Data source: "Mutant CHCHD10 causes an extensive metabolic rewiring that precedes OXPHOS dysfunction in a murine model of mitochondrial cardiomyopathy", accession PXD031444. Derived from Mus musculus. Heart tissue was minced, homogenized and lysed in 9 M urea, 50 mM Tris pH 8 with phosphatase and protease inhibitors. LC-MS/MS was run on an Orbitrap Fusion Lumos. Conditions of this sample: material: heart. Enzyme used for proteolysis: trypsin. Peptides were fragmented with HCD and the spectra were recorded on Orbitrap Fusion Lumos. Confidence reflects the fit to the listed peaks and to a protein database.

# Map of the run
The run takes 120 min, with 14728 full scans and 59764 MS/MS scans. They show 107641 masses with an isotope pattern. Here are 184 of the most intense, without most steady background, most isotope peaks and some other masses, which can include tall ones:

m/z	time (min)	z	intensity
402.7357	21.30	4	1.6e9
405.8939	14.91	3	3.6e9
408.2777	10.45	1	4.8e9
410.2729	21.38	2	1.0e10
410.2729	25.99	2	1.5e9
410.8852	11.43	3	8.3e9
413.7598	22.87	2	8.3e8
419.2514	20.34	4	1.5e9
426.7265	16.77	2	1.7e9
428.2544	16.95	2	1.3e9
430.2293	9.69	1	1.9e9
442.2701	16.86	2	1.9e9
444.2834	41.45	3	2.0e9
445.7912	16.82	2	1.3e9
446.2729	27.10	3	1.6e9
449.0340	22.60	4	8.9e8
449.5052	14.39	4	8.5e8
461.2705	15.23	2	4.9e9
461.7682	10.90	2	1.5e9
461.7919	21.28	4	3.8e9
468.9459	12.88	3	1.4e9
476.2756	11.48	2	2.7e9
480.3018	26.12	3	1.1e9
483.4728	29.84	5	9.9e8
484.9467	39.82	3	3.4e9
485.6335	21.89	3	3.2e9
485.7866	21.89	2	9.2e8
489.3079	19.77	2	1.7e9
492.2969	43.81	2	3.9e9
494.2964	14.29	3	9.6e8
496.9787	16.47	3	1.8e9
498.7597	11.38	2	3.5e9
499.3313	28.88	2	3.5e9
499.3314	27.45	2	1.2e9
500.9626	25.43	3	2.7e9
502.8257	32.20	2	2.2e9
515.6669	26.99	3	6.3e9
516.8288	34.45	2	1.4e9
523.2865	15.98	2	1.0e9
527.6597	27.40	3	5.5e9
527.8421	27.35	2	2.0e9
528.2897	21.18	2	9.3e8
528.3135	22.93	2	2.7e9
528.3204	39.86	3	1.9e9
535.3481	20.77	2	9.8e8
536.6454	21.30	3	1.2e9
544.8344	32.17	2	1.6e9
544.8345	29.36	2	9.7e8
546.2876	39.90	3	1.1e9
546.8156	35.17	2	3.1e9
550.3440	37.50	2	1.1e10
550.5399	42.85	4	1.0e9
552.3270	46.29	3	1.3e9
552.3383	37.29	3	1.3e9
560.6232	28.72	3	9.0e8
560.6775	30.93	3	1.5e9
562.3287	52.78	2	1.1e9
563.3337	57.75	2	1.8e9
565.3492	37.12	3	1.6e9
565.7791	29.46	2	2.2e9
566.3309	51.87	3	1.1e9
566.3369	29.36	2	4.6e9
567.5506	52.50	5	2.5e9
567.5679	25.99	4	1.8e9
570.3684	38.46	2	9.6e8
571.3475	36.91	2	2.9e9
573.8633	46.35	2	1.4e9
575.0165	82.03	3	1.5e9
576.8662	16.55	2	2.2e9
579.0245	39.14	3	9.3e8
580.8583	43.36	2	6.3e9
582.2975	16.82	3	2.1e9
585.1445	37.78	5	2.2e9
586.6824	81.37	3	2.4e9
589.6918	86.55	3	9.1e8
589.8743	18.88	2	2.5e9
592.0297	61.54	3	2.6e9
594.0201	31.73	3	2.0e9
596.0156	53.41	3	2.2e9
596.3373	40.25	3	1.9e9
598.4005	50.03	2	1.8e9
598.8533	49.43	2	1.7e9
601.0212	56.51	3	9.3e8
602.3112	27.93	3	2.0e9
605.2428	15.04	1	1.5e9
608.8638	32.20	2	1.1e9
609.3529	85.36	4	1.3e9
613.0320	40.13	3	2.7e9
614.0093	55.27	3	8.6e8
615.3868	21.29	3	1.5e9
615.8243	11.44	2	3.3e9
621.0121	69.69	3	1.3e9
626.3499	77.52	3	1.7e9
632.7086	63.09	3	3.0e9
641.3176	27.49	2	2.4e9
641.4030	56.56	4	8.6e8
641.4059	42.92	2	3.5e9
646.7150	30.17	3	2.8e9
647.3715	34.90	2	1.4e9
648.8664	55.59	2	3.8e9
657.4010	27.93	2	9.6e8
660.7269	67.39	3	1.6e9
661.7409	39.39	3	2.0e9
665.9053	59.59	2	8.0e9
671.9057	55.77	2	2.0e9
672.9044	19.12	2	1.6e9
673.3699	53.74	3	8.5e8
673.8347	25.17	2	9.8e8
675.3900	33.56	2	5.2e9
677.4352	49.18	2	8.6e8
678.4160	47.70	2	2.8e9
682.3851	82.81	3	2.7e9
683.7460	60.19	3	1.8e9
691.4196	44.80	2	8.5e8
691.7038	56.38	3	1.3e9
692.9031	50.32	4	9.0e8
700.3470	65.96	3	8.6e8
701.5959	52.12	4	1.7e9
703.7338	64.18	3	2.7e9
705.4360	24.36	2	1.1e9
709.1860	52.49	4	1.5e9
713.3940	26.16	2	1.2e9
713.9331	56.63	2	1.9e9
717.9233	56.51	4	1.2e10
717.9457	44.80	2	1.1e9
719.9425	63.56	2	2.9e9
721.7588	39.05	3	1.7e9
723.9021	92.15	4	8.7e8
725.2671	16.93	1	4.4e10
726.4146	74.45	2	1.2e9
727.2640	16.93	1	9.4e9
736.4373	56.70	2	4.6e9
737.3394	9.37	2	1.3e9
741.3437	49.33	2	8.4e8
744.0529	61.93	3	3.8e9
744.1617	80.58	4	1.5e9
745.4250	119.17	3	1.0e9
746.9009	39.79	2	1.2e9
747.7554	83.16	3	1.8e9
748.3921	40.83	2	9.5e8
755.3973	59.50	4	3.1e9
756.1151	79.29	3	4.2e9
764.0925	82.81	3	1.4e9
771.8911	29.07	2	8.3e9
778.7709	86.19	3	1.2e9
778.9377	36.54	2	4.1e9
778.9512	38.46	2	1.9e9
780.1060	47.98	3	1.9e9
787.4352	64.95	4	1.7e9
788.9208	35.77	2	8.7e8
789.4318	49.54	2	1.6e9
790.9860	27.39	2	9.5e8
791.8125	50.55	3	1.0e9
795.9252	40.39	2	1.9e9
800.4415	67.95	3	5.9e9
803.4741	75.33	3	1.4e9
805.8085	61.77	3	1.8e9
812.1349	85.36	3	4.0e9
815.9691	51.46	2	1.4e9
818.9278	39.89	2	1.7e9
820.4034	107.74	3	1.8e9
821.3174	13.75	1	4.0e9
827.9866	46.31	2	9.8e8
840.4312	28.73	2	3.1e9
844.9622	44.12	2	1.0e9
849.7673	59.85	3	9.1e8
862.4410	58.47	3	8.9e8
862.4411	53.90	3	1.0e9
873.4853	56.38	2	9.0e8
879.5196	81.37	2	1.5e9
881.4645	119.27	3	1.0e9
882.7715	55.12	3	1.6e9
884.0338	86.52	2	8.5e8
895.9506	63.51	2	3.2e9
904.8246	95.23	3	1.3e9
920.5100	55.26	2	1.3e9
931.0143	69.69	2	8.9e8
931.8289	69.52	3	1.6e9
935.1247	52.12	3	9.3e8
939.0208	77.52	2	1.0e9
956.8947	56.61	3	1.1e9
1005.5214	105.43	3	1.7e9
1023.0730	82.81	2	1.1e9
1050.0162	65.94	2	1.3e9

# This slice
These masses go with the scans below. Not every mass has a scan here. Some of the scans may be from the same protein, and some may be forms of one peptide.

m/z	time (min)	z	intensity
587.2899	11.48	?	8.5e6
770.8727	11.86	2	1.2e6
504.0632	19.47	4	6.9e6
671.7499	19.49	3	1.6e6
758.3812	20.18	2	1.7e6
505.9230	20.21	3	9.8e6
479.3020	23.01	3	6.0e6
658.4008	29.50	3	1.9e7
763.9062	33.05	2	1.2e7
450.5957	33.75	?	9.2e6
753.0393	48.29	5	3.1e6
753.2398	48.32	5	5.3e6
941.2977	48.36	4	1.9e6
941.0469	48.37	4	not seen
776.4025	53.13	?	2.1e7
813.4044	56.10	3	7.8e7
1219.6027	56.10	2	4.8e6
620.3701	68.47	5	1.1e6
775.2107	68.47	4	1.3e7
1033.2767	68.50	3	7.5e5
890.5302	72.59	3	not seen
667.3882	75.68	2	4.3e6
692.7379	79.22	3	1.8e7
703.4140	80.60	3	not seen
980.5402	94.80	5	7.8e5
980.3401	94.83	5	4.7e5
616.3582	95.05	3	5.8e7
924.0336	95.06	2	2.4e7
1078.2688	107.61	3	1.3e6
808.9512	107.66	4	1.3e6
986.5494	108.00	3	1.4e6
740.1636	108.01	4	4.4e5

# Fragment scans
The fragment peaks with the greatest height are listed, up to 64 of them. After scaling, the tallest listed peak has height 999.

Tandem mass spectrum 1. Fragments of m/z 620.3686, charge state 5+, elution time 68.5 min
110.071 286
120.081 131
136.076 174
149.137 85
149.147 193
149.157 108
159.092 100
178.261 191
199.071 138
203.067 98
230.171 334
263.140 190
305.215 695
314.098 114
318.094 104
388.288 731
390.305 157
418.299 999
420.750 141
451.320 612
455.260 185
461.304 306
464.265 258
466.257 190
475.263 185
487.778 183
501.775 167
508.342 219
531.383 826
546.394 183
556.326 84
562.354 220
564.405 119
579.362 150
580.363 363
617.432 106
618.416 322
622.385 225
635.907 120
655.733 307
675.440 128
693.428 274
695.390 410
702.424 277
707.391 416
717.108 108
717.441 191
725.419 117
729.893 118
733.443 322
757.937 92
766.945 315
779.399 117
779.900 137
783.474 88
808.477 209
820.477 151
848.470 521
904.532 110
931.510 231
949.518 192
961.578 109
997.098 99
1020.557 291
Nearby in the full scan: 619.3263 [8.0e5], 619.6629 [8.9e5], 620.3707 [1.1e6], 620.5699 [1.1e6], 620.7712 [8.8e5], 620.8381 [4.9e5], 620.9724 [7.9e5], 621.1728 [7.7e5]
Peak annotations: 451.320 y1 | 580.363 y2 | 695.390 y3 | 808.477 y4 | 702.424 y6^2+ | 766.945 y7^2+ | 655.733 y8^3+ | 693.428 y9^3+ | 717.108 y10^3+ | 418.299 b1 | 531.383 b2 | 618.416 b3 | 733.443 b4 | 848.470 b5 | 949.518 b6 | 1020.557 b7 | 783.474 b9^2+ | 562.354 y2-H2O | 757.937 y7-H2O^2+ | 931.510 b6-H2O | 390.305 a1 | 820.477 a5 | 203.067 SD internal | 318.094 SDD internal | 546.394 LK[TMTpro] internal | 617.432 ALK[TMTpro] internal | 675.440 LK[TMTpro]E internal | 725.419 K[TMTpro]EY internal | 136.076 immonium Y | 305.215 tag ion | 717.441 y10^3+ 13C
Top candidate: [TMTpro]-ILSDDTALK[TMTpro]EYK[TMTpro]IDEK[TMTpro]
ID confidence: high
Source protein: UV excision repair protein RAD23 homolog B (Rad23b, P54728)

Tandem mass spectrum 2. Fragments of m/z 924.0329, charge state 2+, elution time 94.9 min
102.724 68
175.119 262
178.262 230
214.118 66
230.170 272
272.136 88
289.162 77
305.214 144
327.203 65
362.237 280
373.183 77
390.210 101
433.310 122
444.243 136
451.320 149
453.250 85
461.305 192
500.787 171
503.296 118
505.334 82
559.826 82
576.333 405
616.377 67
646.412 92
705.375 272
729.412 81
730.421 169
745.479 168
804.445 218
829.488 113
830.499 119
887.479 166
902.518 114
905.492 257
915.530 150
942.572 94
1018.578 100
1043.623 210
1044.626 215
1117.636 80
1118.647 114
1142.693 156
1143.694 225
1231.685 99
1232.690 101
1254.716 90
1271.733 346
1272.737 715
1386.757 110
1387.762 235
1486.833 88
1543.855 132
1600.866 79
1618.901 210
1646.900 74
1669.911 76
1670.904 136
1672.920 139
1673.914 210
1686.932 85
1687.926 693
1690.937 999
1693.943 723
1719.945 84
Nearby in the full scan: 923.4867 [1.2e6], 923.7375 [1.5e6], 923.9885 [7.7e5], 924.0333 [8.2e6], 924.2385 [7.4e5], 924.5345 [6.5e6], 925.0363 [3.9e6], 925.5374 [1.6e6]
Peak annotations: 175.119 y1 | 289.162 y2 | 390.210 y3 | 503.296 y4 | 616.377 y5 | 730.421 y6 | 829.488 y7 | 942.572 y8 | 1043.623 y9 | 1142.693 y10 | 1271.733 y11 | 1386.757 y12 | 362.237 b1 | 461.305 b2 | 576.333 b3 | 705.375 b4 | 804.445 b5 | 905.492 b6 | 1018.578 b7 | 1117.636 b8 | 1231.685 b9 | 272.136 y2-NH3 | 373.183 y3-NH3 | 1254.716 y11-NH3 | 887.479 b6-H2O | 433.310 a2 | 327.203 IVN internal | 305.214 tag ion | 830.499 y7 13C | 1044.626 y9 13C | 1232.690 b9 13C
Top candidate: [TMTpro]-GVDEVTIVNILTNR
ID confidence: high
Source protein: Annexin A2 (Anxa2, P07356)

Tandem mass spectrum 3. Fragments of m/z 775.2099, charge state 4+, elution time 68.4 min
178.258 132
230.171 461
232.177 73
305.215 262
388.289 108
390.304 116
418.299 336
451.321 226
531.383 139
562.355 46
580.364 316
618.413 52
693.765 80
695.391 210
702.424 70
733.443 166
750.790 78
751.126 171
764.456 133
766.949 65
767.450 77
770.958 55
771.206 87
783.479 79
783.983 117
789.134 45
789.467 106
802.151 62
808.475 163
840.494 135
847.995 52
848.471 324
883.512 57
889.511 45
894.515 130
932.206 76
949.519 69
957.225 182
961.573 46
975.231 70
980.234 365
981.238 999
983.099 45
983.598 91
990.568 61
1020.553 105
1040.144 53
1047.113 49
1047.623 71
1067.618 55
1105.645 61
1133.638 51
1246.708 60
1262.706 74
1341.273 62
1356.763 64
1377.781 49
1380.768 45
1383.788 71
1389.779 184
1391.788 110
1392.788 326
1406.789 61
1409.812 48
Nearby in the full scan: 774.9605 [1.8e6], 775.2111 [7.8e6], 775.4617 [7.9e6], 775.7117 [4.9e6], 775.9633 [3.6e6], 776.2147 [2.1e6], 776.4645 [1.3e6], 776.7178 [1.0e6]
Same neutral mass as scan 1, in a different charge state and at about the same time. Recurring here: that scan's b7, b9^2+, y1, y2, y3, y4, y6^2+ and y7^2+.
Peak annotations: 451.321 y1 | 580.364 y2 | 695.391 y3 | 808.475 y4 | 702.424 y6^2+ | 766.949 y7^2+ | 983.099 y8^2+ | 750.790 y11^3+ | 789.134 y12^3+ | 418.299 b1 | 531.383 b2 | 618.413 b3 | 733.443 b4 | 848.471 b5 | 949.519 b6 | 1020.553 b7 | 1133.638 b8 | 783.479 b9^2+ | 847.995 b10^2+ | 562.355 y2-H2O | 390.304 a1 | 1105.645 a8 | 770.958 precursor-NH3^4+ | 305.215 tag ion | 751.126 y11^3+ 13C | 767.450 y7^2+ 13C | 771.206 precursor-NH3^4+ 13C | 783.983 b9^2+ 13C | 789.467 y12^3+ 13C | 983.598 y8^2+ 13C
Top candidate: [TMTpro]-ILSDDTALK[TMTpro]EYK[TMTpro]IDEK[TMTpro]
ID confidence: high
Source protein: UV excision repair protein RAD23 homolog B (Rad23b, P54728)

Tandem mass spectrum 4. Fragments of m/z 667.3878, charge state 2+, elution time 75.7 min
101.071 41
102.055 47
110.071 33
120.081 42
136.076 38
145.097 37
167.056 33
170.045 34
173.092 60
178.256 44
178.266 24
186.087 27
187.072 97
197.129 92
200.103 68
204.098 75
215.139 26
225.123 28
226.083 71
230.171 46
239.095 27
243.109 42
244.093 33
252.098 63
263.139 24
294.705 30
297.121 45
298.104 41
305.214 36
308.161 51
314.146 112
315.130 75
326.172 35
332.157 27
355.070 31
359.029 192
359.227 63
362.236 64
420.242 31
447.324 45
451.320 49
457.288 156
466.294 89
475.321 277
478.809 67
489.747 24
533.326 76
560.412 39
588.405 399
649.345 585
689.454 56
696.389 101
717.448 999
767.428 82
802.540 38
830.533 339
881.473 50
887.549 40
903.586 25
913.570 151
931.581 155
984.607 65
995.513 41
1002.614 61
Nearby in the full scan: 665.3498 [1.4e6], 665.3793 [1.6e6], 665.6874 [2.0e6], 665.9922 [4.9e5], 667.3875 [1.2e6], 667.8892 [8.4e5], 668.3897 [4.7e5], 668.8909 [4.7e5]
Peak annotations: 204.098 y2 | 332.157 y3 | 362.236 b1 | 475.321 b2 | 588.405 b3 | 717.448 b4 | 830.533 b5 | 931.581 b6 | 1002.614 b7 | 186.087 y2-H2O | 187.072 y2-NH3 | 314.146 y3-H2O | 315.130 y3-NH3 | 913.570 b6-H2O | 984.607 b7-H2O | 447.324 a2 | 560.412 a3 | 689.454 a4 | 802.540 a5 | 903.586 a6 | 145.097 TA-CO internal | 173.092 TA internal | 197.129 LT-H2O internal | 200.103 AQ internal | 215.139 LT internal | 243.109 QN internal | 101.071 immonium Q | 102.055 immonium E | 305.214 tag ion
Top candidate: [TMTpro]-GLLELTAQNA
ID confidence: high
Source protein: Activator of 90 kDa heat shock protein ATPase homolog 2 (Ahsa2, Q8N9S3)

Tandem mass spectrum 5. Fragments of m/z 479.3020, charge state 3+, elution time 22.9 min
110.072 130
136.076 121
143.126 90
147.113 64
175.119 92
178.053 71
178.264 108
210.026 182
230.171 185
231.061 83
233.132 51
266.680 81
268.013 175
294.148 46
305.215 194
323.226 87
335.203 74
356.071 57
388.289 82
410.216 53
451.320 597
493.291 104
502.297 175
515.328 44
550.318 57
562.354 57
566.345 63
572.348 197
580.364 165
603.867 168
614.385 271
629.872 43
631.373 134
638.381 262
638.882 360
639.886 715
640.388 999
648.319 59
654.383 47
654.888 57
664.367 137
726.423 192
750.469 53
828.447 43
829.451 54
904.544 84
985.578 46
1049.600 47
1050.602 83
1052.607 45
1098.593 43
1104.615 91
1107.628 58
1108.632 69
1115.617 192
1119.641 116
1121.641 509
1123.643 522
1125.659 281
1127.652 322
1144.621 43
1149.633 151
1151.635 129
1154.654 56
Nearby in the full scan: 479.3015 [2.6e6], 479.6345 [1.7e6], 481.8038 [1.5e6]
Peak annotations: 451.320 y1 | 580.364 y2 | 750.469 y4 | 904.544 y6 | 266.680 b2^2+ | 985.578 b7 | 493.291 b7^2+ | 562.354 y2-H2O | 515.328 b2-NH3 | 572.348 b3-NH3 | 335.203 b4-NH3^2+ | 726.423 b5-NH3 | 305.215 tag ion
Top candidate: [TMTpro]-ARGPGLEK[TMTpro]
ID confidence: high
Source protein: Filamin-A (Flna, Q8BTM8)

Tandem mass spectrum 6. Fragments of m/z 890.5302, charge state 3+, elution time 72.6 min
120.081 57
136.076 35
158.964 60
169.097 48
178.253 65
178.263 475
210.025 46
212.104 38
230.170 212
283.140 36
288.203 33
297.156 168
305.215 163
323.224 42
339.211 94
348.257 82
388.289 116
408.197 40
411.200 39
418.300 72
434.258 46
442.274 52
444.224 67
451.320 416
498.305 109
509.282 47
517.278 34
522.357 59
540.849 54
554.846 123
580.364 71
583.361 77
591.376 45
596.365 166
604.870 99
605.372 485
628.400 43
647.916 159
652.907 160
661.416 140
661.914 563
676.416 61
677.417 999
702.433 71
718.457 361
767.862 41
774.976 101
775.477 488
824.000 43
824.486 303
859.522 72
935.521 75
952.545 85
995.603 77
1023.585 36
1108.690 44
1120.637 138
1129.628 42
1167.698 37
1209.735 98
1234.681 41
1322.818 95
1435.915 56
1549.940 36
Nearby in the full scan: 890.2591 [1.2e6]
Peak annotations: 451.320 y1 | 580.364 y2 | 677.417 y3 | 339.211 y3^2+ | 824.486 y4 | 952.545 y5 | 1023.585 y6 | 1120.637 y7 | 1234.681 y8 | 434.258 b1 | 995.603 b3 | 498.305 b3^2+ | 1108.690 b4 | 554.846 b4^2+ | 1209.735 b5 | 605.372 b5^2+ | 1322.818 b6 | 661.914 b6^2+ | 1435.915 b7 | 718.457 b7^2+ | 1549.940 b8 | 775.477 b8^2+ | 824.000 b9^2+ | 859.522 b10^2+ | 935.521 y5-NH3 | 596.365 b5-H2O^2+ | 652.907 b6-H2O^2+ | 169.097 PA internal | 212.104 NP internal | 283.140 NPA internal | 297.156 PAQ internal | 411.200 NPAQ internal | 444.224 PAQF internal | 120.081 immonium F | 305.215 tag ion
Top candidate: [TMTpro]-EK[TMTpro]EITIINPAQFPEK[TMTpro]
ID confidence: high
Source protein: Translation factor Guf1, mitochondrial (Guf1, Q8C3X4)

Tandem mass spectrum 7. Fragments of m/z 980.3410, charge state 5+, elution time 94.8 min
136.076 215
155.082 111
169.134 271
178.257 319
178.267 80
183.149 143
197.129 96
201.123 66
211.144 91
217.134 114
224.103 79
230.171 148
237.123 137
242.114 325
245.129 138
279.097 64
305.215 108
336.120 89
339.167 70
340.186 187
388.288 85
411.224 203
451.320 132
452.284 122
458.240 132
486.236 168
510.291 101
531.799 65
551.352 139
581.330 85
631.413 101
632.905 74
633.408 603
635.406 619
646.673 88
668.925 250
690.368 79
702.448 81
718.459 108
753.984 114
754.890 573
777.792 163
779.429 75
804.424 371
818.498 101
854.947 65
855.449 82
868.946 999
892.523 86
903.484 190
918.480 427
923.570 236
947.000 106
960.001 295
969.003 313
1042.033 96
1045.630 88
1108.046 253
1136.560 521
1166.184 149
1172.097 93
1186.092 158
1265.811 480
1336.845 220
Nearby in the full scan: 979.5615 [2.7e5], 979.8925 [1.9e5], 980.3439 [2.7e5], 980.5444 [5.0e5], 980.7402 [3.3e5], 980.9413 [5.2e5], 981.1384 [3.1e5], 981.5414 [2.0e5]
Peak annotations: 451.320 y1 | 635.406 y3 | 1265.811 y6 | 633.408 y6^2+ | 1336.845 y7 | 668.925 y7^2+ | 718.459 y8^2+ | 753.984 y9^2+ | 818.498 y10^2+ | 923.570 y12^2+ | 1045.630 y14^2+ | 1166.184 y17^2+ | 777.792 y17^3+ | 452.284 b1 | 551.352 b2 | 531.799 b6^2+ | 690.368 b9^2+ | 754.890 b10^2+ | 804.424 b11^2+ | 868.946 b12^2+ | 918.480 b13^2+ | 969.003 b14^2+ | 1108.046 b16^2+ | 1136.560 b17^2+ | 1186.092 b18^2+ | 960.001 b14-H2O^2+ | 155.082 GP internal | 169.134 VP-CO internal | 183.149 PL-CO internal | 197.129 VP internal | 201.123 VT internal | 211.144 PL internal | 217.134 PF-CO internal | 224.103 PGS-H2O internal | 242.114 PGS internal | 245.129 PF internal | 279.097 YD internal | 336.120 YDG internal | 339.167 PGSP internal | 340.186 PLE internal | 411.224 PLEA internal | 486.236 PGSPF internal | 510.291 PLEAV internal | 581.330 PLEAVA internal | 631.413 PTK[TMTpro] internal | 702.448 APTK[TMTpro] internal | 136.076 immonium Y | 305.215 tag ion
Top candidate: [TMTpro]-FVPREEGPYEVEVTYDGVPVPGSPFPLEAVAPTK[TMTpro]PSK[TMTpro]
ID confidence: high
Source protein: Filamin-A (Flna, Q8BTM8)

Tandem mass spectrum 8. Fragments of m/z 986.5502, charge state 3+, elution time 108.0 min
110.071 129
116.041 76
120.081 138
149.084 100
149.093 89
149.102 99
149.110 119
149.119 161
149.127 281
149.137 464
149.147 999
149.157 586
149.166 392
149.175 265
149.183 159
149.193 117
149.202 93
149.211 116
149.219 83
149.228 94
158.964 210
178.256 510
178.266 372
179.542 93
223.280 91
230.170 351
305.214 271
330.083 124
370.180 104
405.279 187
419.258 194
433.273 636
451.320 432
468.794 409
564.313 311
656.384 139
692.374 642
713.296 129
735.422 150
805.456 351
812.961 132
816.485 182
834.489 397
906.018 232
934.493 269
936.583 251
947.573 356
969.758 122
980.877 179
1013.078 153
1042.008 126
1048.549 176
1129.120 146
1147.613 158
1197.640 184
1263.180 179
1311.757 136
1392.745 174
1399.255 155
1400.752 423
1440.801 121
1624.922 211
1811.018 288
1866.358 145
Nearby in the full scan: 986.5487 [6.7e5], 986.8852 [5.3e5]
Peak annotations: 451.320 y1 | 936.583 y5 | 468.794 y5^2+ | 1311.757 y8 | 656.384 y8^2+ | 1440.801 y9 | 1624.922 y11 | 812.961 y11^2+ | 1811.018 y13 | 906.018 y13^2+ | 1263.180 y19^2+ | 433.273 b1 | 564.313 b2 | 692.374 b3 | 805.456 b4 | 934.493 b5 | 1048.549 b6 | 1147.613 b7 | 405.279 a1 | 980.877 precursor-NH3^3+ | 120.081 immonium F | 305.214 tag ion
Top candidate: [TMTpro]-QMQLENVSVALEFLDRESIK[TMTpro]
ID confidence: high
Source protein: Filamin-A (Flna, Q8BTM8)

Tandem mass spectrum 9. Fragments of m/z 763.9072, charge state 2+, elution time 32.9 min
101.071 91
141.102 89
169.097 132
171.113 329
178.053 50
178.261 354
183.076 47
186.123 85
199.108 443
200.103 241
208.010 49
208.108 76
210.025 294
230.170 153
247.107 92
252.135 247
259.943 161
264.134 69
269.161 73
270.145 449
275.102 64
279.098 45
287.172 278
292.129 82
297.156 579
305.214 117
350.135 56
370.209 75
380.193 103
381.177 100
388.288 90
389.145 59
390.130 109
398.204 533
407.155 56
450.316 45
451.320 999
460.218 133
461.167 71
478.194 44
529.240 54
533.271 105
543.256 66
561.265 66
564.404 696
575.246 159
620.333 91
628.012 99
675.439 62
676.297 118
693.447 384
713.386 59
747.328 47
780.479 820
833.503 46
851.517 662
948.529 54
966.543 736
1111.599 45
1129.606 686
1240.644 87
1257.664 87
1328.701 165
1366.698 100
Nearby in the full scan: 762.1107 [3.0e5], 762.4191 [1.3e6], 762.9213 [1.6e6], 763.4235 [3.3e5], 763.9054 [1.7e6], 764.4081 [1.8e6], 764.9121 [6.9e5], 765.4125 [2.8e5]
Peak annotations: 451.320 y1 | 564.404 y2 | 693.447 y3 | 780.479 y4 | 851.517 y5 | 966.543 y6 | 1129.606 y7 | 1257.664 y8 | 1328.701 y9 | 713.386 y10^2+ | 199.108 b2 | 270.145 b3 | 398.204 b4 | 561.265 b5 | 676.297 b6 | 747.328 b7 | 675.439 y3-H2O | 833.503 y5-H2O | 948.529 y6-H2O | 1111.599 y7-H2O | 1240.644 y8-NH3 | 620.333 y8-H2O^2+ | 252.135 b3-H2O | 380.193 b4-H2O | 381.177 b4-NH3 | 543.256 b5-H2O | 171.113 a2 | 370.209 a4 | 533.271 a5 | 141.102 PA-CO internal | 169.097 PA internal | 200.103 AQ internal | 264.134 QY-CO internal | 279.098 YD internal | 292.129 QY internal | 297.156 PAQ internal | 350.135 YDA internal | 407.155 QYD internal | 460.218 PAQY internal | 478.194 AQYD internal | 575.246 PAQYD internal | 101.071 immonium Q | 305.214 tag ion
Top candidate: TPAQYDASELK[TMTpro]
ID confidence: high
Source protein: Annexin A2 (Anxa2, P07356)

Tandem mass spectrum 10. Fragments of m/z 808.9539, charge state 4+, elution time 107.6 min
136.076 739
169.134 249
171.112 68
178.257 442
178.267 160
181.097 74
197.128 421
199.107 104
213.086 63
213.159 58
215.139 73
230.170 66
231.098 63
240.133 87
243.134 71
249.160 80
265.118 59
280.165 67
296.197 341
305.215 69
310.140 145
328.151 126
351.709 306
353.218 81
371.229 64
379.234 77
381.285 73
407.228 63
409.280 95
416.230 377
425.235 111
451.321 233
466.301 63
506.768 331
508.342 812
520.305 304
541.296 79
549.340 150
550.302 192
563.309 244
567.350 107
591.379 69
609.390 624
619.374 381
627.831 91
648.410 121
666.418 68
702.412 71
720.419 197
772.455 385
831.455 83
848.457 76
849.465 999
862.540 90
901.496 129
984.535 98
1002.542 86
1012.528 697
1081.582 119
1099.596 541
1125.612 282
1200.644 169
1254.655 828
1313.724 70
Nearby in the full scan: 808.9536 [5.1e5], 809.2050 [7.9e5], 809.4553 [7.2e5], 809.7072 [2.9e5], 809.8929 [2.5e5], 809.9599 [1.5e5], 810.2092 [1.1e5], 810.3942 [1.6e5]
Peak annotations: 451.321 y1 | 508.342 y2 | 609.390 y3 | 772.455 y4 | 901.496 y5 | 1002.542 y6 | 1099.596 y7 | 550.302 y7^2+ | 1200.644 y8 | 1313.724 y9 | 520.305 b2 | 619.374 b3 | 720.419 b4 | 849.465 b5 | 1012.528 b6 | 1125.612 b7 | 1254.655 b8 | 296.197 y3-H2O^2+ | 984.535 y6-H2O | 1081.582 y7-H2O | 541.296 y7-H2O^2+ | 702.412 b4-H2O | 831.455 b5-H2O | 591.379 a3 | 169.134 PV-CO internal | 171.112 LG internal | 181.097 TP-H2O internal | 197.128 PV internal | 199.107 TP internal | 213.086 TE-H2O internal | 213.159 VL internal | 215.139 IT internal | 231.098 TE internal | 243.134 LE internal | 265.118 YT internal | 310.140 PTE-H2O internal | 328.151 PTE internal | 371.229 VLGT internal | 409.280 PVVL internal | 466.301 PVVLG internal | 567.350 PVVLGT internal | 136.076 immonium Y | 305.215 tag ion
Top candidate: [TMTpro]-SQVTEYLEPVVLGTVITPTEYTGK[TMTpro]
ID confidence: high
Source protein: Translation factor Guf1, mitochondrial (Guf1, Q8C3X4)

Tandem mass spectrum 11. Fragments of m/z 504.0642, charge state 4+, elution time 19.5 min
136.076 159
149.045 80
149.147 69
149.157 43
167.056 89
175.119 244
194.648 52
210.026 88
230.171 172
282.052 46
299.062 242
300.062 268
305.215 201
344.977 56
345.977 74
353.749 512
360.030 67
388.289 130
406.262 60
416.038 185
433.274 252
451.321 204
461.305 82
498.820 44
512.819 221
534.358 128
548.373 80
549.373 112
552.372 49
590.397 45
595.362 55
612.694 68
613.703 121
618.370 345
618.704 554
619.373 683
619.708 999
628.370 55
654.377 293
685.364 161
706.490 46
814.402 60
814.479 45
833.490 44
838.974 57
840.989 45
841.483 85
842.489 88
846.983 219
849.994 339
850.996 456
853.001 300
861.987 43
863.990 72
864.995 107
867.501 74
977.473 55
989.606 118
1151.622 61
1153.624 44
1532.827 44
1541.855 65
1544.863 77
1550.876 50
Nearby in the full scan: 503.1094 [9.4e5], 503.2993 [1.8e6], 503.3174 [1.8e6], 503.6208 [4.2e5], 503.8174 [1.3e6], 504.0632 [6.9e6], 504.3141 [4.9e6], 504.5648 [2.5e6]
Peak annotations: 175.119 y1 | 706.490 y3 | 353.749 y3^2+ | 989.606 y6 | 406.262 b1 | 512.819 b4^2+ | 654.377 b7^2+ | 590.397 y2-NH3 | 305.215 tag ion
Top candidate: [TMTpro]-TEGK[TMTpro]PADVK[TMTpro]R
ID confidence: fairly high
Source protein: Microtubule-associated protein 4 (Map4, P27546)

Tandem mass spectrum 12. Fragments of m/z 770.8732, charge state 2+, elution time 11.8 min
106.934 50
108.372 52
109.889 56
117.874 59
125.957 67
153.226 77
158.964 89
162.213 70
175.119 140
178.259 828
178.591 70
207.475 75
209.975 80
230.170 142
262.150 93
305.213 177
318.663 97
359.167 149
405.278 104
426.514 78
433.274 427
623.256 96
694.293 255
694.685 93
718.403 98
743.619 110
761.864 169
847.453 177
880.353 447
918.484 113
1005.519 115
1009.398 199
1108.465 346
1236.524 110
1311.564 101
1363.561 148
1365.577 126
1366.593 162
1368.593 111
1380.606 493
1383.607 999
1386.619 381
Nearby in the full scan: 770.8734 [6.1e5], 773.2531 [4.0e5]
Peak annotations: 175.119 y1 | 262.150 y2 | 623.256 y5 | 694.293 y6 | 880.353 y8 | 1009.398 y9 | 1108.465 y10 | 433.274 b1 | 718.403 b4 | 847.453 b5 | 918.484 b6 | 1005.519 b7 | 359.167 y3-NH3 | 405.278 a1 | 761.864 precursor-H2O^2+ | 305.213 tag ion
Top candidate: [TMTpro]-QVEGEASC[Carbamidomethyl]NSR
ID confidence: high
Source protein: Activator of 90 kDa heat shock protein ATPase homolog 2 (Ahsa2, Q8N9S3)

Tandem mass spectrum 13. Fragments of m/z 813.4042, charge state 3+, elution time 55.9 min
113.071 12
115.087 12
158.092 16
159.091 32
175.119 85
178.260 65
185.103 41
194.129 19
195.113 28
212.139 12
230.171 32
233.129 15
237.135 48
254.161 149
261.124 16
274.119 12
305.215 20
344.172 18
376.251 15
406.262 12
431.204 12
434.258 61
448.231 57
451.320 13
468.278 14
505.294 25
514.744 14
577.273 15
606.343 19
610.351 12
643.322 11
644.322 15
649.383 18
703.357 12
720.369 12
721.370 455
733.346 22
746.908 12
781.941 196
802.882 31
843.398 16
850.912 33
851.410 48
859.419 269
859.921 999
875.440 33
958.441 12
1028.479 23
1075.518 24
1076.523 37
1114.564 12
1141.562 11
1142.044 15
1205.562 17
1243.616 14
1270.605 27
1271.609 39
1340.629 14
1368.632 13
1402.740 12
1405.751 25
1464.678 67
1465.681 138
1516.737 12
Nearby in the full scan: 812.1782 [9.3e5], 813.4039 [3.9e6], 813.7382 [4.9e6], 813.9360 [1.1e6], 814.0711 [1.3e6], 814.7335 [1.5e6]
Peak annotations: 175.119 y1 | 448.231 y3 | 577.273 y4 | 875.440 y7 | 1075.518 y9 | 1464.678 y12 | 859.419 y14^2+ | 434.258 b1 | 505.294 b2 | 606.343 b3 | 721.370 b4 | 158.092 y1-NH3 | 344.172 y2-NH3 | 431.204 y3-NH3 | 850.912 y14-NH3^2+ | 703.357 b4-H2O | 406.262 a1 | 643.322 PRPYE internal | 159.091 immonium W | 305.215 tag ion | 851.410 y14-NH3^2+ 13C
Top candidate: [TMTpro]-EATDPRPYEAENAIESWR
ID confidence: high
Source protein: F-actin-capping protein subunit alpha-2 (Capza2, P47754)

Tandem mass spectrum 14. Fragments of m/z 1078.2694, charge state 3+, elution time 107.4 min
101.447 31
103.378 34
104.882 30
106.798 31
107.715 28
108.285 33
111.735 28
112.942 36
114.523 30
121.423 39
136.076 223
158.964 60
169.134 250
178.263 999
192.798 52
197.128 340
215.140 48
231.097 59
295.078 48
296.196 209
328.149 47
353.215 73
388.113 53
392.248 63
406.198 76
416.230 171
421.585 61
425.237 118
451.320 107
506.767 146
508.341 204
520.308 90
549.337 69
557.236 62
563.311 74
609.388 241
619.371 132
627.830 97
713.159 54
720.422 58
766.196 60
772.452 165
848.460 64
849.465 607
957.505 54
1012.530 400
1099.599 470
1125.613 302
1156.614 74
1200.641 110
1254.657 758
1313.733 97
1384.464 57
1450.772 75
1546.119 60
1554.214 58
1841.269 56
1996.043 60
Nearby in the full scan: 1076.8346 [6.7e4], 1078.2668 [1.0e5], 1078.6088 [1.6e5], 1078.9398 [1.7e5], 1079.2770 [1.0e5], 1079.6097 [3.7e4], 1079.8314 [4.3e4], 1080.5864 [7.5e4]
Same neutral mass as scan 10, at another charge and at about the same time. Recurring here: scan 10's b8, y1, y2, y3, y4, y7, y8 and y9.
Peak annotations: 451.320 y1 | 508.341 y2 | 609.388 y3 | 772.452 y4 | 1099.599 y7 | 1200.641 y8 | 1313.733 y9 | 392.248 b1 | 520.308 b2 | 619.371 b3 | 720.422 b4 | 849.465 b5 | 1012.530 b6 | 1125.613 b7 | 1254.657 b8 | 1450.772 b10 | 296.196 y3-H2O^2+ | 169.134 PV-CO internal | 197.128 PV internal | 215.140 IT internal | 231.097 TE internal | 328.149 PTE internal | 406.198 EYL internal | 425.237 EPVV internal | 136.076 immonium Y
Top candidate: [TMTpro]-SQVTEYLEPVVLGTVITPTEYTGK[TMTpro]
ID confidence: high
Source protein: Translation factor Guf1, mitochondrial (Guf1, Q8C3X4)

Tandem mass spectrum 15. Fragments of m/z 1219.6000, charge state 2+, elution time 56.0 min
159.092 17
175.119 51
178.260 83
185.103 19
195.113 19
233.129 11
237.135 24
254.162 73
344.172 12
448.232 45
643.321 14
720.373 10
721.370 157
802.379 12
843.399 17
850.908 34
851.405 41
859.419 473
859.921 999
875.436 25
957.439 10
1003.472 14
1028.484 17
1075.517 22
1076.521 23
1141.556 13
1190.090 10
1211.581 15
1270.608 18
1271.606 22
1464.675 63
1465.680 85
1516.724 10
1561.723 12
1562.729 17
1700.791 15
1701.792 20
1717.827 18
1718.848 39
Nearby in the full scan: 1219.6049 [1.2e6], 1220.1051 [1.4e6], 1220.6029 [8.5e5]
Same neutral mass as scan 13, in a different charge state and at about the same time. Recurring here: scan 13's b4, y1, y3, y7, y9, y12 and y14^2+.
Peak annotations: 175.119 y1 | 448.232 y3 | 875.436 y7 | 1075.517 y9 | 1464.675 y12 | 1717.827 y14 | 859.419 y14^2+ | 721.370 b4 | 344.172 y2-NH3 | 802.379 y13-NH3^2+ | 1700.791 y14-NH3 | 850.908 y14-NH3^2+ | 643.321 PRPYE internal | 159.092 immonium W | 851.405 y14-NH3^2+ 13C | 1076.521 y9 13C | 1465.680 y12 13C | 1701.792 y14-NH3 13C
Top candidate: [TMTpro]-EATDPRPYEAENAIESWR
ID confidence: fairly high
Source protein: F-actin-capping protein subunit alpha-2 (Capza2, P47754)

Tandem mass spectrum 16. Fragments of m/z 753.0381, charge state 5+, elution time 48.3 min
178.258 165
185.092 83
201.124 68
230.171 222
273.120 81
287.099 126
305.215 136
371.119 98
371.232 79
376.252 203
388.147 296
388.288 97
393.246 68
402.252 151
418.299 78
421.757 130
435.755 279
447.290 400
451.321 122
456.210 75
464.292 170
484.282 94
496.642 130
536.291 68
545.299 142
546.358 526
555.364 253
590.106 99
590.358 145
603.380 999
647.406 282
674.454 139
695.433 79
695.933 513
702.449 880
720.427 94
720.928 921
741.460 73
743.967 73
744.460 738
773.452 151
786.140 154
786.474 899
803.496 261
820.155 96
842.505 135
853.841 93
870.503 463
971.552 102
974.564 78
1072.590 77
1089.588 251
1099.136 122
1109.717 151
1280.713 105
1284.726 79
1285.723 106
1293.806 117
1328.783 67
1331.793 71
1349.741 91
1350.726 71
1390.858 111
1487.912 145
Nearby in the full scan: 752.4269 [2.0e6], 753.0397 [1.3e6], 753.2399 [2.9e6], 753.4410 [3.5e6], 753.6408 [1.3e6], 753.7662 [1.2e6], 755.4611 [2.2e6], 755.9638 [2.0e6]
Peak annotations: 451.321 y1 | 1109.717 y4 | 555.364 y4^2+ | 1293.806 y6 | 647.406 y6^2+ | 1390.858 y7 | 695.933 y7^2+ | 464.292 y7^3+ | 1487.912 y8 | 744.460 y8^2+ | 496.642 y8^3+ | 786.474 y13^3+ | 820.155 y14^3+ | 853.841 y15^3+ | 376.252 b1 | 447.290 b2 | 546.358 b3 | 603.380 b4 | 702.449 b5 | 803.496 b6 | 974.564 b8 | 1089.588 b9 | 842.505 b7-H2O | 674.454 a5 | 185.092 PS internal | 201.124 VT internal | 273.120 TGN internal | 287.099 GND internal | 388.147 TGND internal | 741.460 PPNK[TMTpro] internal | 773.452 PNK[TMTpro]E internal | 870.503 PPNK[TMTpro]E internal | 305.215 tag ion
Top candidate: [TMTpro]-AAVGVTGNDITTPPNK[TMTpro]EPPPSPEK[TMTpro]K[TMTpro]
ID confidence: high
Source protein: Microtubule-associated protein 4 (Map4, P27546)

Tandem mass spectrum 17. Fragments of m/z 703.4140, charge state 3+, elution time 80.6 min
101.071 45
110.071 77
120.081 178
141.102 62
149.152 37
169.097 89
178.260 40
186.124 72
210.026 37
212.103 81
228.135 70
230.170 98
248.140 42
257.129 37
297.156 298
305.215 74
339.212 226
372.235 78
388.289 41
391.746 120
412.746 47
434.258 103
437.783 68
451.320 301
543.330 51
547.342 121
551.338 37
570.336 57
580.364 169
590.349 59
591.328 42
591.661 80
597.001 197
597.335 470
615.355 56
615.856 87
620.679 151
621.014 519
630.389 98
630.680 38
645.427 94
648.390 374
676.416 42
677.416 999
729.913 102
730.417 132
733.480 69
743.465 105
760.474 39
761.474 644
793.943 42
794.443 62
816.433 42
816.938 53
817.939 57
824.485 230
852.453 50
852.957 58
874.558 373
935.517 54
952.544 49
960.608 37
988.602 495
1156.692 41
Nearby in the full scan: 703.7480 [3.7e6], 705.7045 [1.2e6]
Compared with scan 6, the neutral mass is about 561.35 Da lighter. Shared peaks include that scan's b1, y1, y2, y3, y3^2+, y4 and y5. Moved by the same mass: that scan's b4 to 547.342 (b2 here), b5 to 648.390 (b3 here), b6 to 761.474 (b4 here), b7 to 874.558 (b5 here), b8 to 988.602 (b6 here).
Peak annotations: 451.320 y1 | 580.364 y2 | 677.416 y3 | 339.212 y3^2+ | 824.485 y4 | 412.746 y4^2+ | 952.544 y5 | 434.258 b1 | 547.342 b2 | 648.390 b3 | 761.474 b4 | 874.558 b5 | 988.602 b6 | 1156.692 b8 | 935.517 y5-NH3 | 743.465 b4-H2O | 733.480 a4 | 960.608 a6 | 141.102 PA-CO internal | 169.097 PA internal | 212.103 NP internal | 228.135 IN internal | 297.156 PAQ internal | 101.071 immonium Q | 120.081 immonium F | 305.215 tag ion
Top candidate: [TMTpro]-EITIINPAQFPEK[TMTpro]
ID confidence: high
Source protein: Translation factor Guf1, mitochondrial (Guf1, Q8C3X4)

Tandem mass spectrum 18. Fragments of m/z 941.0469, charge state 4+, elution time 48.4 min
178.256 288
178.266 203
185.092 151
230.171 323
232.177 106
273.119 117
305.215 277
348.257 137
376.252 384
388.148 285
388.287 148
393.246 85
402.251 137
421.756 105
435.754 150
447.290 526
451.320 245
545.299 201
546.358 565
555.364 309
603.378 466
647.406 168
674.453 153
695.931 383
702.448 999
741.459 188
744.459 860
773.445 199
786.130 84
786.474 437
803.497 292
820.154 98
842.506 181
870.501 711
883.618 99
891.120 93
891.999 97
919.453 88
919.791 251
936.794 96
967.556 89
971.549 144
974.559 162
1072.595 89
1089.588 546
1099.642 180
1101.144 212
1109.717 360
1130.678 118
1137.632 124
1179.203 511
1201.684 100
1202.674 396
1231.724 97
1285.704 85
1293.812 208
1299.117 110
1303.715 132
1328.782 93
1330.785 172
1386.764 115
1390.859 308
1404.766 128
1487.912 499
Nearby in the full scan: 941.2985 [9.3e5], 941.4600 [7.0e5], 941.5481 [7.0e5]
Same neutral mass as scan 16, at another charge and at about the same time. Recurring here: that scan's y6, y6^2+, y7, y7^2+, y8, y8^2+, y13^3+ and y14^3+.
Peak annotations: 451.320 y1 | 883.618 y2 | 1109.717 y4 | 555.364 y4^2+ | 1293.812 y6 | 647.406 y6^2+ | 1390.859 y7 | 695.931 y7^2+ | 1487.912 y8 | 744.459 y8^2+ | 1130.678 y12^2+ | 1179.203 y13^2+ | 786.474 y13^3+ | 820.154 y14^3+ | 376.252 b1 | 447.290 b2 | 546.358 b3 | 603.378 b4 | 702.448 b5 | 803.497 b6 | 974.559 b8 | 1089.588 b9 | 1202.674 b10 | 1303.715 b11 | 1404.766 b12 | 1137.632 b17^2+ | 842.506 b7-H2O | 1285.704 b11-H2O | 1386.764 b12-H2O | 348.257 a1 | 674.453 a5 | 936.794 precursor-NH3^4+ | 185.092 PS internal | 273.119 TGN internal | 388.148 TGND internal | 741.459 PPNK[TMTpro] internal | 773.445 PNK[TMTpro]E internal | 870.501 PPNK[TMTpro]E internal | 967.556 PPNK[TMTpro]EP internal | 305.215 tag ion
Top candidate: [TMTpro]-AAVGVTGNDITTPPNK[TMTpro]EPPPSPEK[TMTpro]K[TMTpro]
ID confidence: high
Source protein: Microtubule-associated protein 4 (Map4, P27546)

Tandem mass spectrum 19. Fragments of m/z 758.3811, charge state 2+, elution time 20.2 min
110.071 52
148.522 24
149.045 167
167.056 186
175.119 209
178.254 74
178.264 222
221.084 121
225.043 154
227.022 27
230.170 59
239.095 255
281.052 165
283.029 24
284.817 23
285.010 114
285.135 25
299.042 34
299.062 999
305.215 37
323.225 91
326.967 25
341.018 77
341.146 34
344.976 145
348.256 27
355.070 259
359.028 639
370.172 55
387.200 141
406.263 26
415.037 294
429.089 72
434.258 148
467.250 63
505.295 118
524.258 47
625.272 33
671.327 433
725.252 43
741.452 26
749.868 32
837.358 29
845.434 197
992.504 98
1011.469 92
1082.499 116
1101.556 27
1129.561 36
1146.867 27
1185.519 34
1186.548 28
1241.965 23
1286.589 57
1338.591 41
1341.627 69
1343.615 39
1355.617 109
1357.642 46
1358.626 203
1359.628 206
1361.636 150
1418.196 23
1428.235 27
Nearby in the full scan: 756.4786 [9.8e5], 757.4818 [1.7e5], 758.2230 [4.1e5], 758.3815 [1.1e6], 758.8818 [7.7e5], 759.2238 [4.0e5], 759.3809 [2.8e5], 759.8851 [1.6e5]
Peak annotations: 175.119 y1 | 387.200 y3 | 524.258 y4 | 671.327 y5 | 1011.469 y8 | 1082.499 y9 | 434.258 b1 | 505.295 b2 | 845.434 b5 | 992.504 b6 | 1129.561 b7 | 370.172 y3-NH3 | 406.263 a1 | 749.868 precursor-NH3^2+ | 341.146 PQD internal | 625.272 PQDFH internal | 110.071 immonium H | 305.215 tag ion
Top candidate: [TMTpro]-EAPQDFHPDR
ID confidence: high
Source protein: Filamin-A (Flna, Q8BTM8)

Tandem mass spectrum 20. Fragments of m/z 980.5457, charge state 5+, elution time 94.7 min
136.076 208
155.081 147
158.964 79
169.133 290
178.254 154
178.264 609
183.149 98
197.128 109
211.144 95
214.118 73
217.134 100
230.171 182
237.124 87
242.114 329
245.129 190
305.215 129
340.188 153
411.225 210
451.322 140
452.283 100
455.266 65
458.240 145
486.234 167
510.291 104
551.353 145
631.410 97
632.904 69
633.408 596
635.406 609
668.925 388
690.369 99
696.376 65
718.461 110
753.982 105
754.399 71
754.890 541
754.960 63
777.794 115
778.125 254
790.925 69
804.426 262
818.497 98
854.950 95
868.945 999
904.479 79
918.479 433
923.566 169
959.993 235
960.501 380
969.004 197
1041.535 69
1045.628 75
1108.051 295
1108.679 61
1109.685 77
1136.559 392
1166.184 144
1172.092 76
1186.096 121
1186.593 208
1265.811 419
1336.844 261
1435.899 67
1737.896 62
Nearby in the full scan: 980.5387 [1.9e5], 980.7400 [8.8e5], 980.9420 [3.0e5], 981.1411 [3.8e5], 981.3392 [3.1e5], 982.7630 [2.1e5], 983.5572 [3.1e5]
Peak annotations: 451.322 y1 | 635.406 y3 | 1265.811 y6 | 633.408 y6^2+ | 1336.844 y7 | 668.925 y7^2+ | 718.461 y8^2+ | 753.982 y9^2+ | 818.497 y10^2+ | 923.566 y12^2+ | 1045.628 y14^2+ | 1166.184 y17^2+ | 777.794 y17^3+ | 452.283 b1 | 551.353 b2 | 690.369 b9^2+ | 754.890 b10^2+ | 804.426 b11^2+ | 868.945 b12^2+ | 918.479 b13^2+ | 969.004 b14^2+ | 1108.051 b16^2+ | 1136.559 b17^2+ | 1186.096 b18^2+ | 959.993 b14-H2O^2+ | 1041.535 b15-H2O^2+ | 155.081 GP internal | 169.133 VP-CO internal | 183.149 PL-CO internal | 197.128 VP internal | 211.144 PL internal | 217.134 PF-CO internal | 242.114 PGS internal | 245.129 PF internal | 340.188 PLE internal | 411.225 PLEA internal | 455.266 PFPL internal | 486.234 PGSPF internal | 510.291 PLEAV internal | 631.410 PTK[TMTpro] internal | 136.076 immonium Y | 305.215 tag ion | 778.125 y17^3+ 13C | 960.501 b14-H2O^2+ 13C | 1186.593 b18^2+ 13C
Top candidate: [TMTpro]-FVPREEGPYEVEVTYDGVPVPGSPFPLEAVAPTK[TMTpro]PSK[TMTpro] selected as M+1
ID confidence: fairly high
Source protein: Filamin-A (Flna, Q8BTM8)

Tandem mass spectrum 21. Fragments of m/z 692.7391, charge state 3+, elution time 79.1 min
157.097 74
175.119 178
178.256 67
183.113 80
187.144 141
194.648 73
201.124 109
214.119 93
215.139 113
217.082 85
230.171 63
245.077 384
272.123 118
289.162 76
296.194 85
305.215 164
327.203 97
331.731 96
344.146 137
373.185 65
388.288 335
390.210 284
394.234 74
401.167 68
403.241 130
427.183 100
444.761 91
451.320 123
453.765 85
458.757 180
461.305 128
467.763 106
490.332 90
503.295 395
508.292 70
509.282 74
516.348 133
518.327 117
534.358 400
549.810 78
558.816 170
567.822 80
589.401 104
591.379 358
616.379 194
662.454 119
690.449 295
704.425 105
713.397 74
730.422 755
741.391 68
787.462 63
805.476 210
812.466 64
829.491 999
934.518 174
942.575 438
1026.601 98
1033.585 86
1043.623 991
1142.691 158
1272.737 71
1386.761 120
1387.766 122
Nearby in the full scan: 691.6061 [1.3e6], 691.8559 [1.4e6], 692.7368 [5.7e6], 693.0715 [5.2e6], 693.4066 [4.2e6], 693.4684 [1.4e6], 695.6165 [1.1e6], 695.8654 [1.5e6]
Relative to scan 2, the neutral mass is about 229.14 Da heavier. Recurring here: scan 2's y4, y5, y6, y7, y8, y9, y10 and y12. Shifted by that mass: scan 2's b1 to 591.379 (b3 here), b2 to 690.449 (b4 here), b3 to 805.476 (b5 here), b4 to 934.518 (b6 here), b5 to 1033.585 (b7 here).
Peak annotations: 175.119 y1 | 289.162 y2 | 390.210 y3 | 503.295 y4 | 616.379 y5 | 730.422 y6 | 829.491 y7 | 942.575 y8 | 1043.623 y9 | 1142.691 y10 | 1386.761 y12 | 534.358 b2 | 591.379 b3 | 296.194 b3^2+ | 690.449 b4 | 805.476 b5 | 403.241 b5^2+ | 934.518 b6 | 467.763 b6^2+ | 1033.585 b7 | 567.822 b8^2+ | 787.462 b12^2+ | 373.185 y3-NH3 | 713.397 y6-NH3 | 812.466 y7-NH3 | 1026.601 y9-NH3 | 516.348 b2-H2O | 394.234 b5-H2O^2+ | 458.757 b6-H2O^2+ | 508.292 b7-H2O^2+ | 558.816 b8-H2O^2+ | 662.454 a4 | 157.097 GV internal | 183.113 VT-H2O internal | 187.144 TI-CO internal | 201.124 VT internal | 214.119 VN internal | 215.139 TI internal | 217.082 DE-CO internal | 245.077 DE internal | 272.123 GVD internal | 327.203 IVN internal | 344.146 VDE internal | 401.167 GVDE internal | 490.332 K[TMTpro]G internal | 589.401 K[TMTpro]GV internal | 704.425 K[TMTpro]GVD internal | 305.215 tag ion | 1387.766 y12 13C
Top candidate: TK[TMTpro]GVDEVTIVNILTNR
ID confidence: high
Source protein: Annexin A2 (Anxa2, P07356)

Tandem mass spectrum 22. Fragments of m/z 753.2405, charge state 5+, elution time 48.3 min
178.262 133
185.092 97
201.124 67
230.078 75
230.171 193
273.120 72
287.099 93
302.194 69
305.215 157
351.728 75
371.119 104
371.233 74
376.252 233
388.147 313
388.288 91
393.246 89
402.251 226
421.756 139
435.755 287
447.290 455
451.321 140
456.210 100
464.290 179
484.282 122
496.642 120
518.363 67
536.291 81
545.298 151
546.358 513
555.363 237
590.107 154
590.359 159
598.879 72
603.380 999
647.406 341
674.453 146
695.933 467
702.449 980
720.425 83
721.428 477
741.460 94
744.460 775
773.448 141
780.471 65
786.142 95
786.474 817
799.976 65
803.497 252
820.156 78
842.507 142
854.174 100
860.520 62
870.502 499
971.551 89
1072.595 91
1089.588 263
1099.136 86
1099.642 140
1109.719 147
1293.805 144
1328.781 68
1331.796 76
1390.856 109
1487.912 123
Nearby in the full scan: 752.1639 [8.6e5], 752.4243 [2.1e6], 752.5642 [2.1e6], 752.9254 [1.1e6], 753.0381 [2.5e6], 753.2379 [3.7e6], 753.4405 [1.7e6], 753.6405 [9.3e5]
Peak annotations: 451.321 y1 | 1109.719 y4 | 555.363 y4^2+ | 598.879 y5^2+ | 1293.805 y6 | 647.406 y6^2+ | 1390.856 y7 | 695.933 y7^2+ | 464.290 y7^3+ | 1487.912 y8 | 744.460 y8^2+ | 496.642 y8^3+ | 786.474 y13^3+ | 820.156 y14^3+ | 376.252 b1 | 447.290 b2 | 546.358 b3 | 603.380 b4 | 702.449 b5 | 803.497 b6 | 860.520 b7 | 1089.588 b9 | 799.976 y9-H2O^2+ | 842.507 b7-H2O | 518.363 a3 | 674.453 a5 | 185.092 PS internal | 201.124 VT internal | 230.078 ND internal | 273.120 TGN internal | 287.099 GND internal | 388.147 TGND internal | 741.460 PPNK[TMTpro] internal | 773.448 PNK[TMTpro]E internal | 870.502 PPNK[TMTpro]E internal | 305.215 tag ion
Top candidate: [TMTpro]-AAVGVTGNDITTPPNK[TMTpro]EPPPSPEK[TMTpro]K[TMTpro] selected as M+1
ID confidence: high
Source protein: Microtubule-associated protein 4 (Map4, P27546)

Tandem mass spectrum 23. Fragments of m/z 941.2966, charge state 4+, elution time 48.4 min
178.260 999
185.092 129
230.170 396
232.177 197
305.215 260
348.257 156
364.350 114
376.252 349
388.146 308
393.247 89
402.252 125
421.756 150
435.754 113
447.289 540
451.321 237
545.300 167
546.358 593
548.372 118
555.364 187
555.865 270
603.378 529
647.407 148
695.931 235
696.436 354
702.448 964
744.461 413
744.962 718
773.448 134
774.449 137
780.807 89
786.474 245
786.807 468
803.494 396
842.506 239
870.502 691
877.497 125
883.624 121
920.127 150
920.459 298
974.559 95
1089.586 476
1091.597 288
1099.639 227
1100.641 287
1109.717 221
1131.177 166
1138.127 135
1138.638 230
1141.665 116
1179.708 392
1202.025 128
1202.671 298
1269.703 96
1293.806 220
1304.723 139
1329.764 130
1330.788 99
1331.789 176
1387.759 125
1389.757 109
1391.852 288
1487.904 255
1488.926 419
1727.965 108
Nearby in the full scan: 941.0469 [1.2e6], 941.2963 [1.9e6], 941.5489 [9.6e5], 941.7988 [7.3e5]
Compared with scan 18, this peptide measures about 1.00 Da heavier. The peaks in common include scan 18's y2, y4, y4^2+, y6, y6^2+, y7^2+, y8 and y8^2+. Moved by the same mass, divided by the ion's charge: scan 18's b17^2+ to 1138.127, y12^2+ to 1131.177, y13^2+ to 1179.708, y13^3+ to 786.807.
Peak annotations: 451.321 y1 | 883.624 y2 | 1109.717 y4 | 555.364 y4^2+ | 1293.806 y6 | 647.407 y6^2+ | 695.931 y7^2+ | 1487.904 y8 | 744.461 y8^2+ | 1131.177 y12^2+ | 1179.708 y13^2+ | 786.807 y13^3+ | 376.252 b1 | 447.289 b2 | 546.358 b3 | 603.378 b4 | 702.448 b5 | 803.494 b6 | 974.559 b8 | 1089.586 b9 | 1202.671 b10 | 1138.127 b17^2+ | 842.506 b7-H2O | 348.257 a1 | 185.092 PS internal | 388.146 TGND internal | 305.215 tag ion | 696.436 y7^2+ 13C | 744.962 y8^2+ 13C | 1138.638 b17^2+ 13C
Top candidate: [TMTpro]-AAVGVTGNDITTPPN[Deamidated]K[TMTpro]EPPPSPEK[TMTpro]K[TMTpro]
ID confidence: fairly high
Alternatives: [TMTpro]-AAVGVTGNDITTPPNK[TMTpro]EPPPSPEK[TMTpro]K[TMTpro] selected as M+1, very low
A deamidated peptide is hard to tell from a heavier isotope of the unmodified one.
Source protein: Microtubule-associated protein 4 (Map4, P27546)

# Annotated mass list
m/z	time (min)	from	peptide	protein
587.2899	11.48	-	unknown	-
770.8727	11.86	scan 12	[TMTpro]-QVEGEASC[Carbamidomethyl]NSR	Ahsa2
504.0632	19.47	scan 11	[TMTpro]-TEGK[TMTpro]PADVK[TMTpro]R	Map4
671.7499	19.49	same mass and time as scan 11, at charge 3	[TMTpro]-TEGK[TMTpro]PADVK[TMTpro]R	Map4
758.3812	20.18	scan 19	[TMTpro]-EAPQDFHPDR	Flna
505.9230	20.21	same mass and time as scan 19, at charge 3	[TMTpro]-EAPQDFHPDR	Flna
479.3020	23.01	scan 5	[TMTpro]-ARGPGLEK[TMTpro]	Flna
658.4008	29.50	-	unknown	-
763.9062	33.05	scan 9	TPAQYDASELK[TMTpro]	Anxa2
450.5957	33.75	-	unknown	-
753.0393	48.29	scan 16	[TMTpro]-AAVGVTGNDITTPPNK[TMTpro]EPPPSPEK[TMTpro]K[TMTpro]	Map4
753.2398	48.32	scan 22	[TMTpro]-AAVGVTGNDITTPPNK[TMTpro]EPPPSPEK[TMTpro]K[TMTpro] selected as M+1	Map4
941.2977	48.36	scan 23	[TMTpro]-AAVGVTGNDITTPPN[Deamidated]K[TMTpro]EPPPSPEK[TMTpro]K[TMTpro]	Map4
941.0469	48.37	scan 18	[TMTpro]-AAVGVTGNDITTPPNK[TMTpro]EPPPSPEK[TMTpro]K[TMTpro]	Map4
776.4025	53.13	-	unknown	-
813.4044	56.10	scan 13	[TMTpro]-EATDPRPYEAENAIESWR	Capza2
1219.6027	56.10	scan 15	[TMTpro]-EATDPRPYEAENAIESWR	Capza2
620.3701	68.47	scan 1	[TMTpro]-ILSDDTALK[TMTpro]EYK[TMTpro]IDEK[TMTpro]	Rad23b
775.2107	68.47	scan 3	[TMTpro]-ILSDDTALK[TMTpro]EYK[TMTpro]IDEK[TMTpro]	Rad23b
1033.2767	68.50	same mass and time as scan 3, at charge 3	[TMTpro]-ILSDDTALK[TMTpro]EYK[TMTpro]IDEK[TMTpro]	Rad23b
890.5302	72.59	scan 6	[TMTpro]-EK[TMTpro]EITIINPAQFPEK[TMTpro]	Guf1
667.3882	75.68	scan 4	[TMTpro]-GLLELTAQNA	Ahsa2
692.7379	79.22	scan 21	TK[TMTpro]GVDEVTIVNILTNR	Anxa2
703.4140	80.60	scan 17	[TMTpro]-EITIINPAQFPEK[TMTpro]	Guf1
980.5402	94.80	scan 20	[TMTpro]-FVPREEGPYEVEVTYDGVPVPGSPFPLEAVAPTK[TMTpro]PSK[TMTpro] selected as M+1	Flna
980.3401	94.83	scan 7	[TMTpro]-FVPREEGPYEVEVTYDGVPVPGSPFPLEAVAPTK[TMTpro]PSK[TMTpro]	Flna
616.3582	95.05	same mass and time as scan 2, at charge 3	[TMTpro]-GVDEVTIVNILTNR	Anxa2
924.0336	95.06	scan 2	[TMTpro]-GVDEVTIVNILTNR	Anxa2
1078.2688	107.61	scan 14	[TMTpro]-SQVTEYLEPVVLGTVITPTEYTGK[TMTpro]	Guf1
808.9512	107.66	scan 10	[TMTpro]-SQVTEYLEPVVLGTVITPTEYTGK[TMTpro]	Guf1
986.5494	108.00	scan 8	[TMTpro]-QMQLENVSVALEFLDRESIK[TMTpro]	Flna
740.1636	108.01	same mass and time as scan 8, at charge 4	[TMTpro]-QMQLENVSVALEFLDRESIK[TMTpro]	Flna

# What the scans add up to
- Scans 2, 9 and 21: 3 peptides of Annexin A2 (Anxa2, P07356). These scans cover residues 48-63 and 105-115 of its 339 residues.
- Scans 4 and 12: 2 peptides of Activator of 90 kDa heat shock protein ATPase homolog 2 (Ahsa2, Q8N9S3). These scans cover residues 63-73 and 322-331 of its 331 residues.
- Scans 5, 7, 8, 19 and 20: 4 peptides of Filamin-A (Flna, Q8BTM8). These scans cover residues 101-120, 665-674, 677-684 and 1033-1069 of its 2647 residues.
- Scans 6, 10, 14 and 17: 3 peptides of Translation factor Guf1, mitochondrial (Guf1, Q8C3X4). These scans cover residues 431-469 of its 651 residues.
- Scans 11, 16, 18, 22 and 23: 2 peptides of Microtubule-associated protein 4 (Map4, P27546). These scans cover residues 647-671 and 812-821 of its 1125 residues.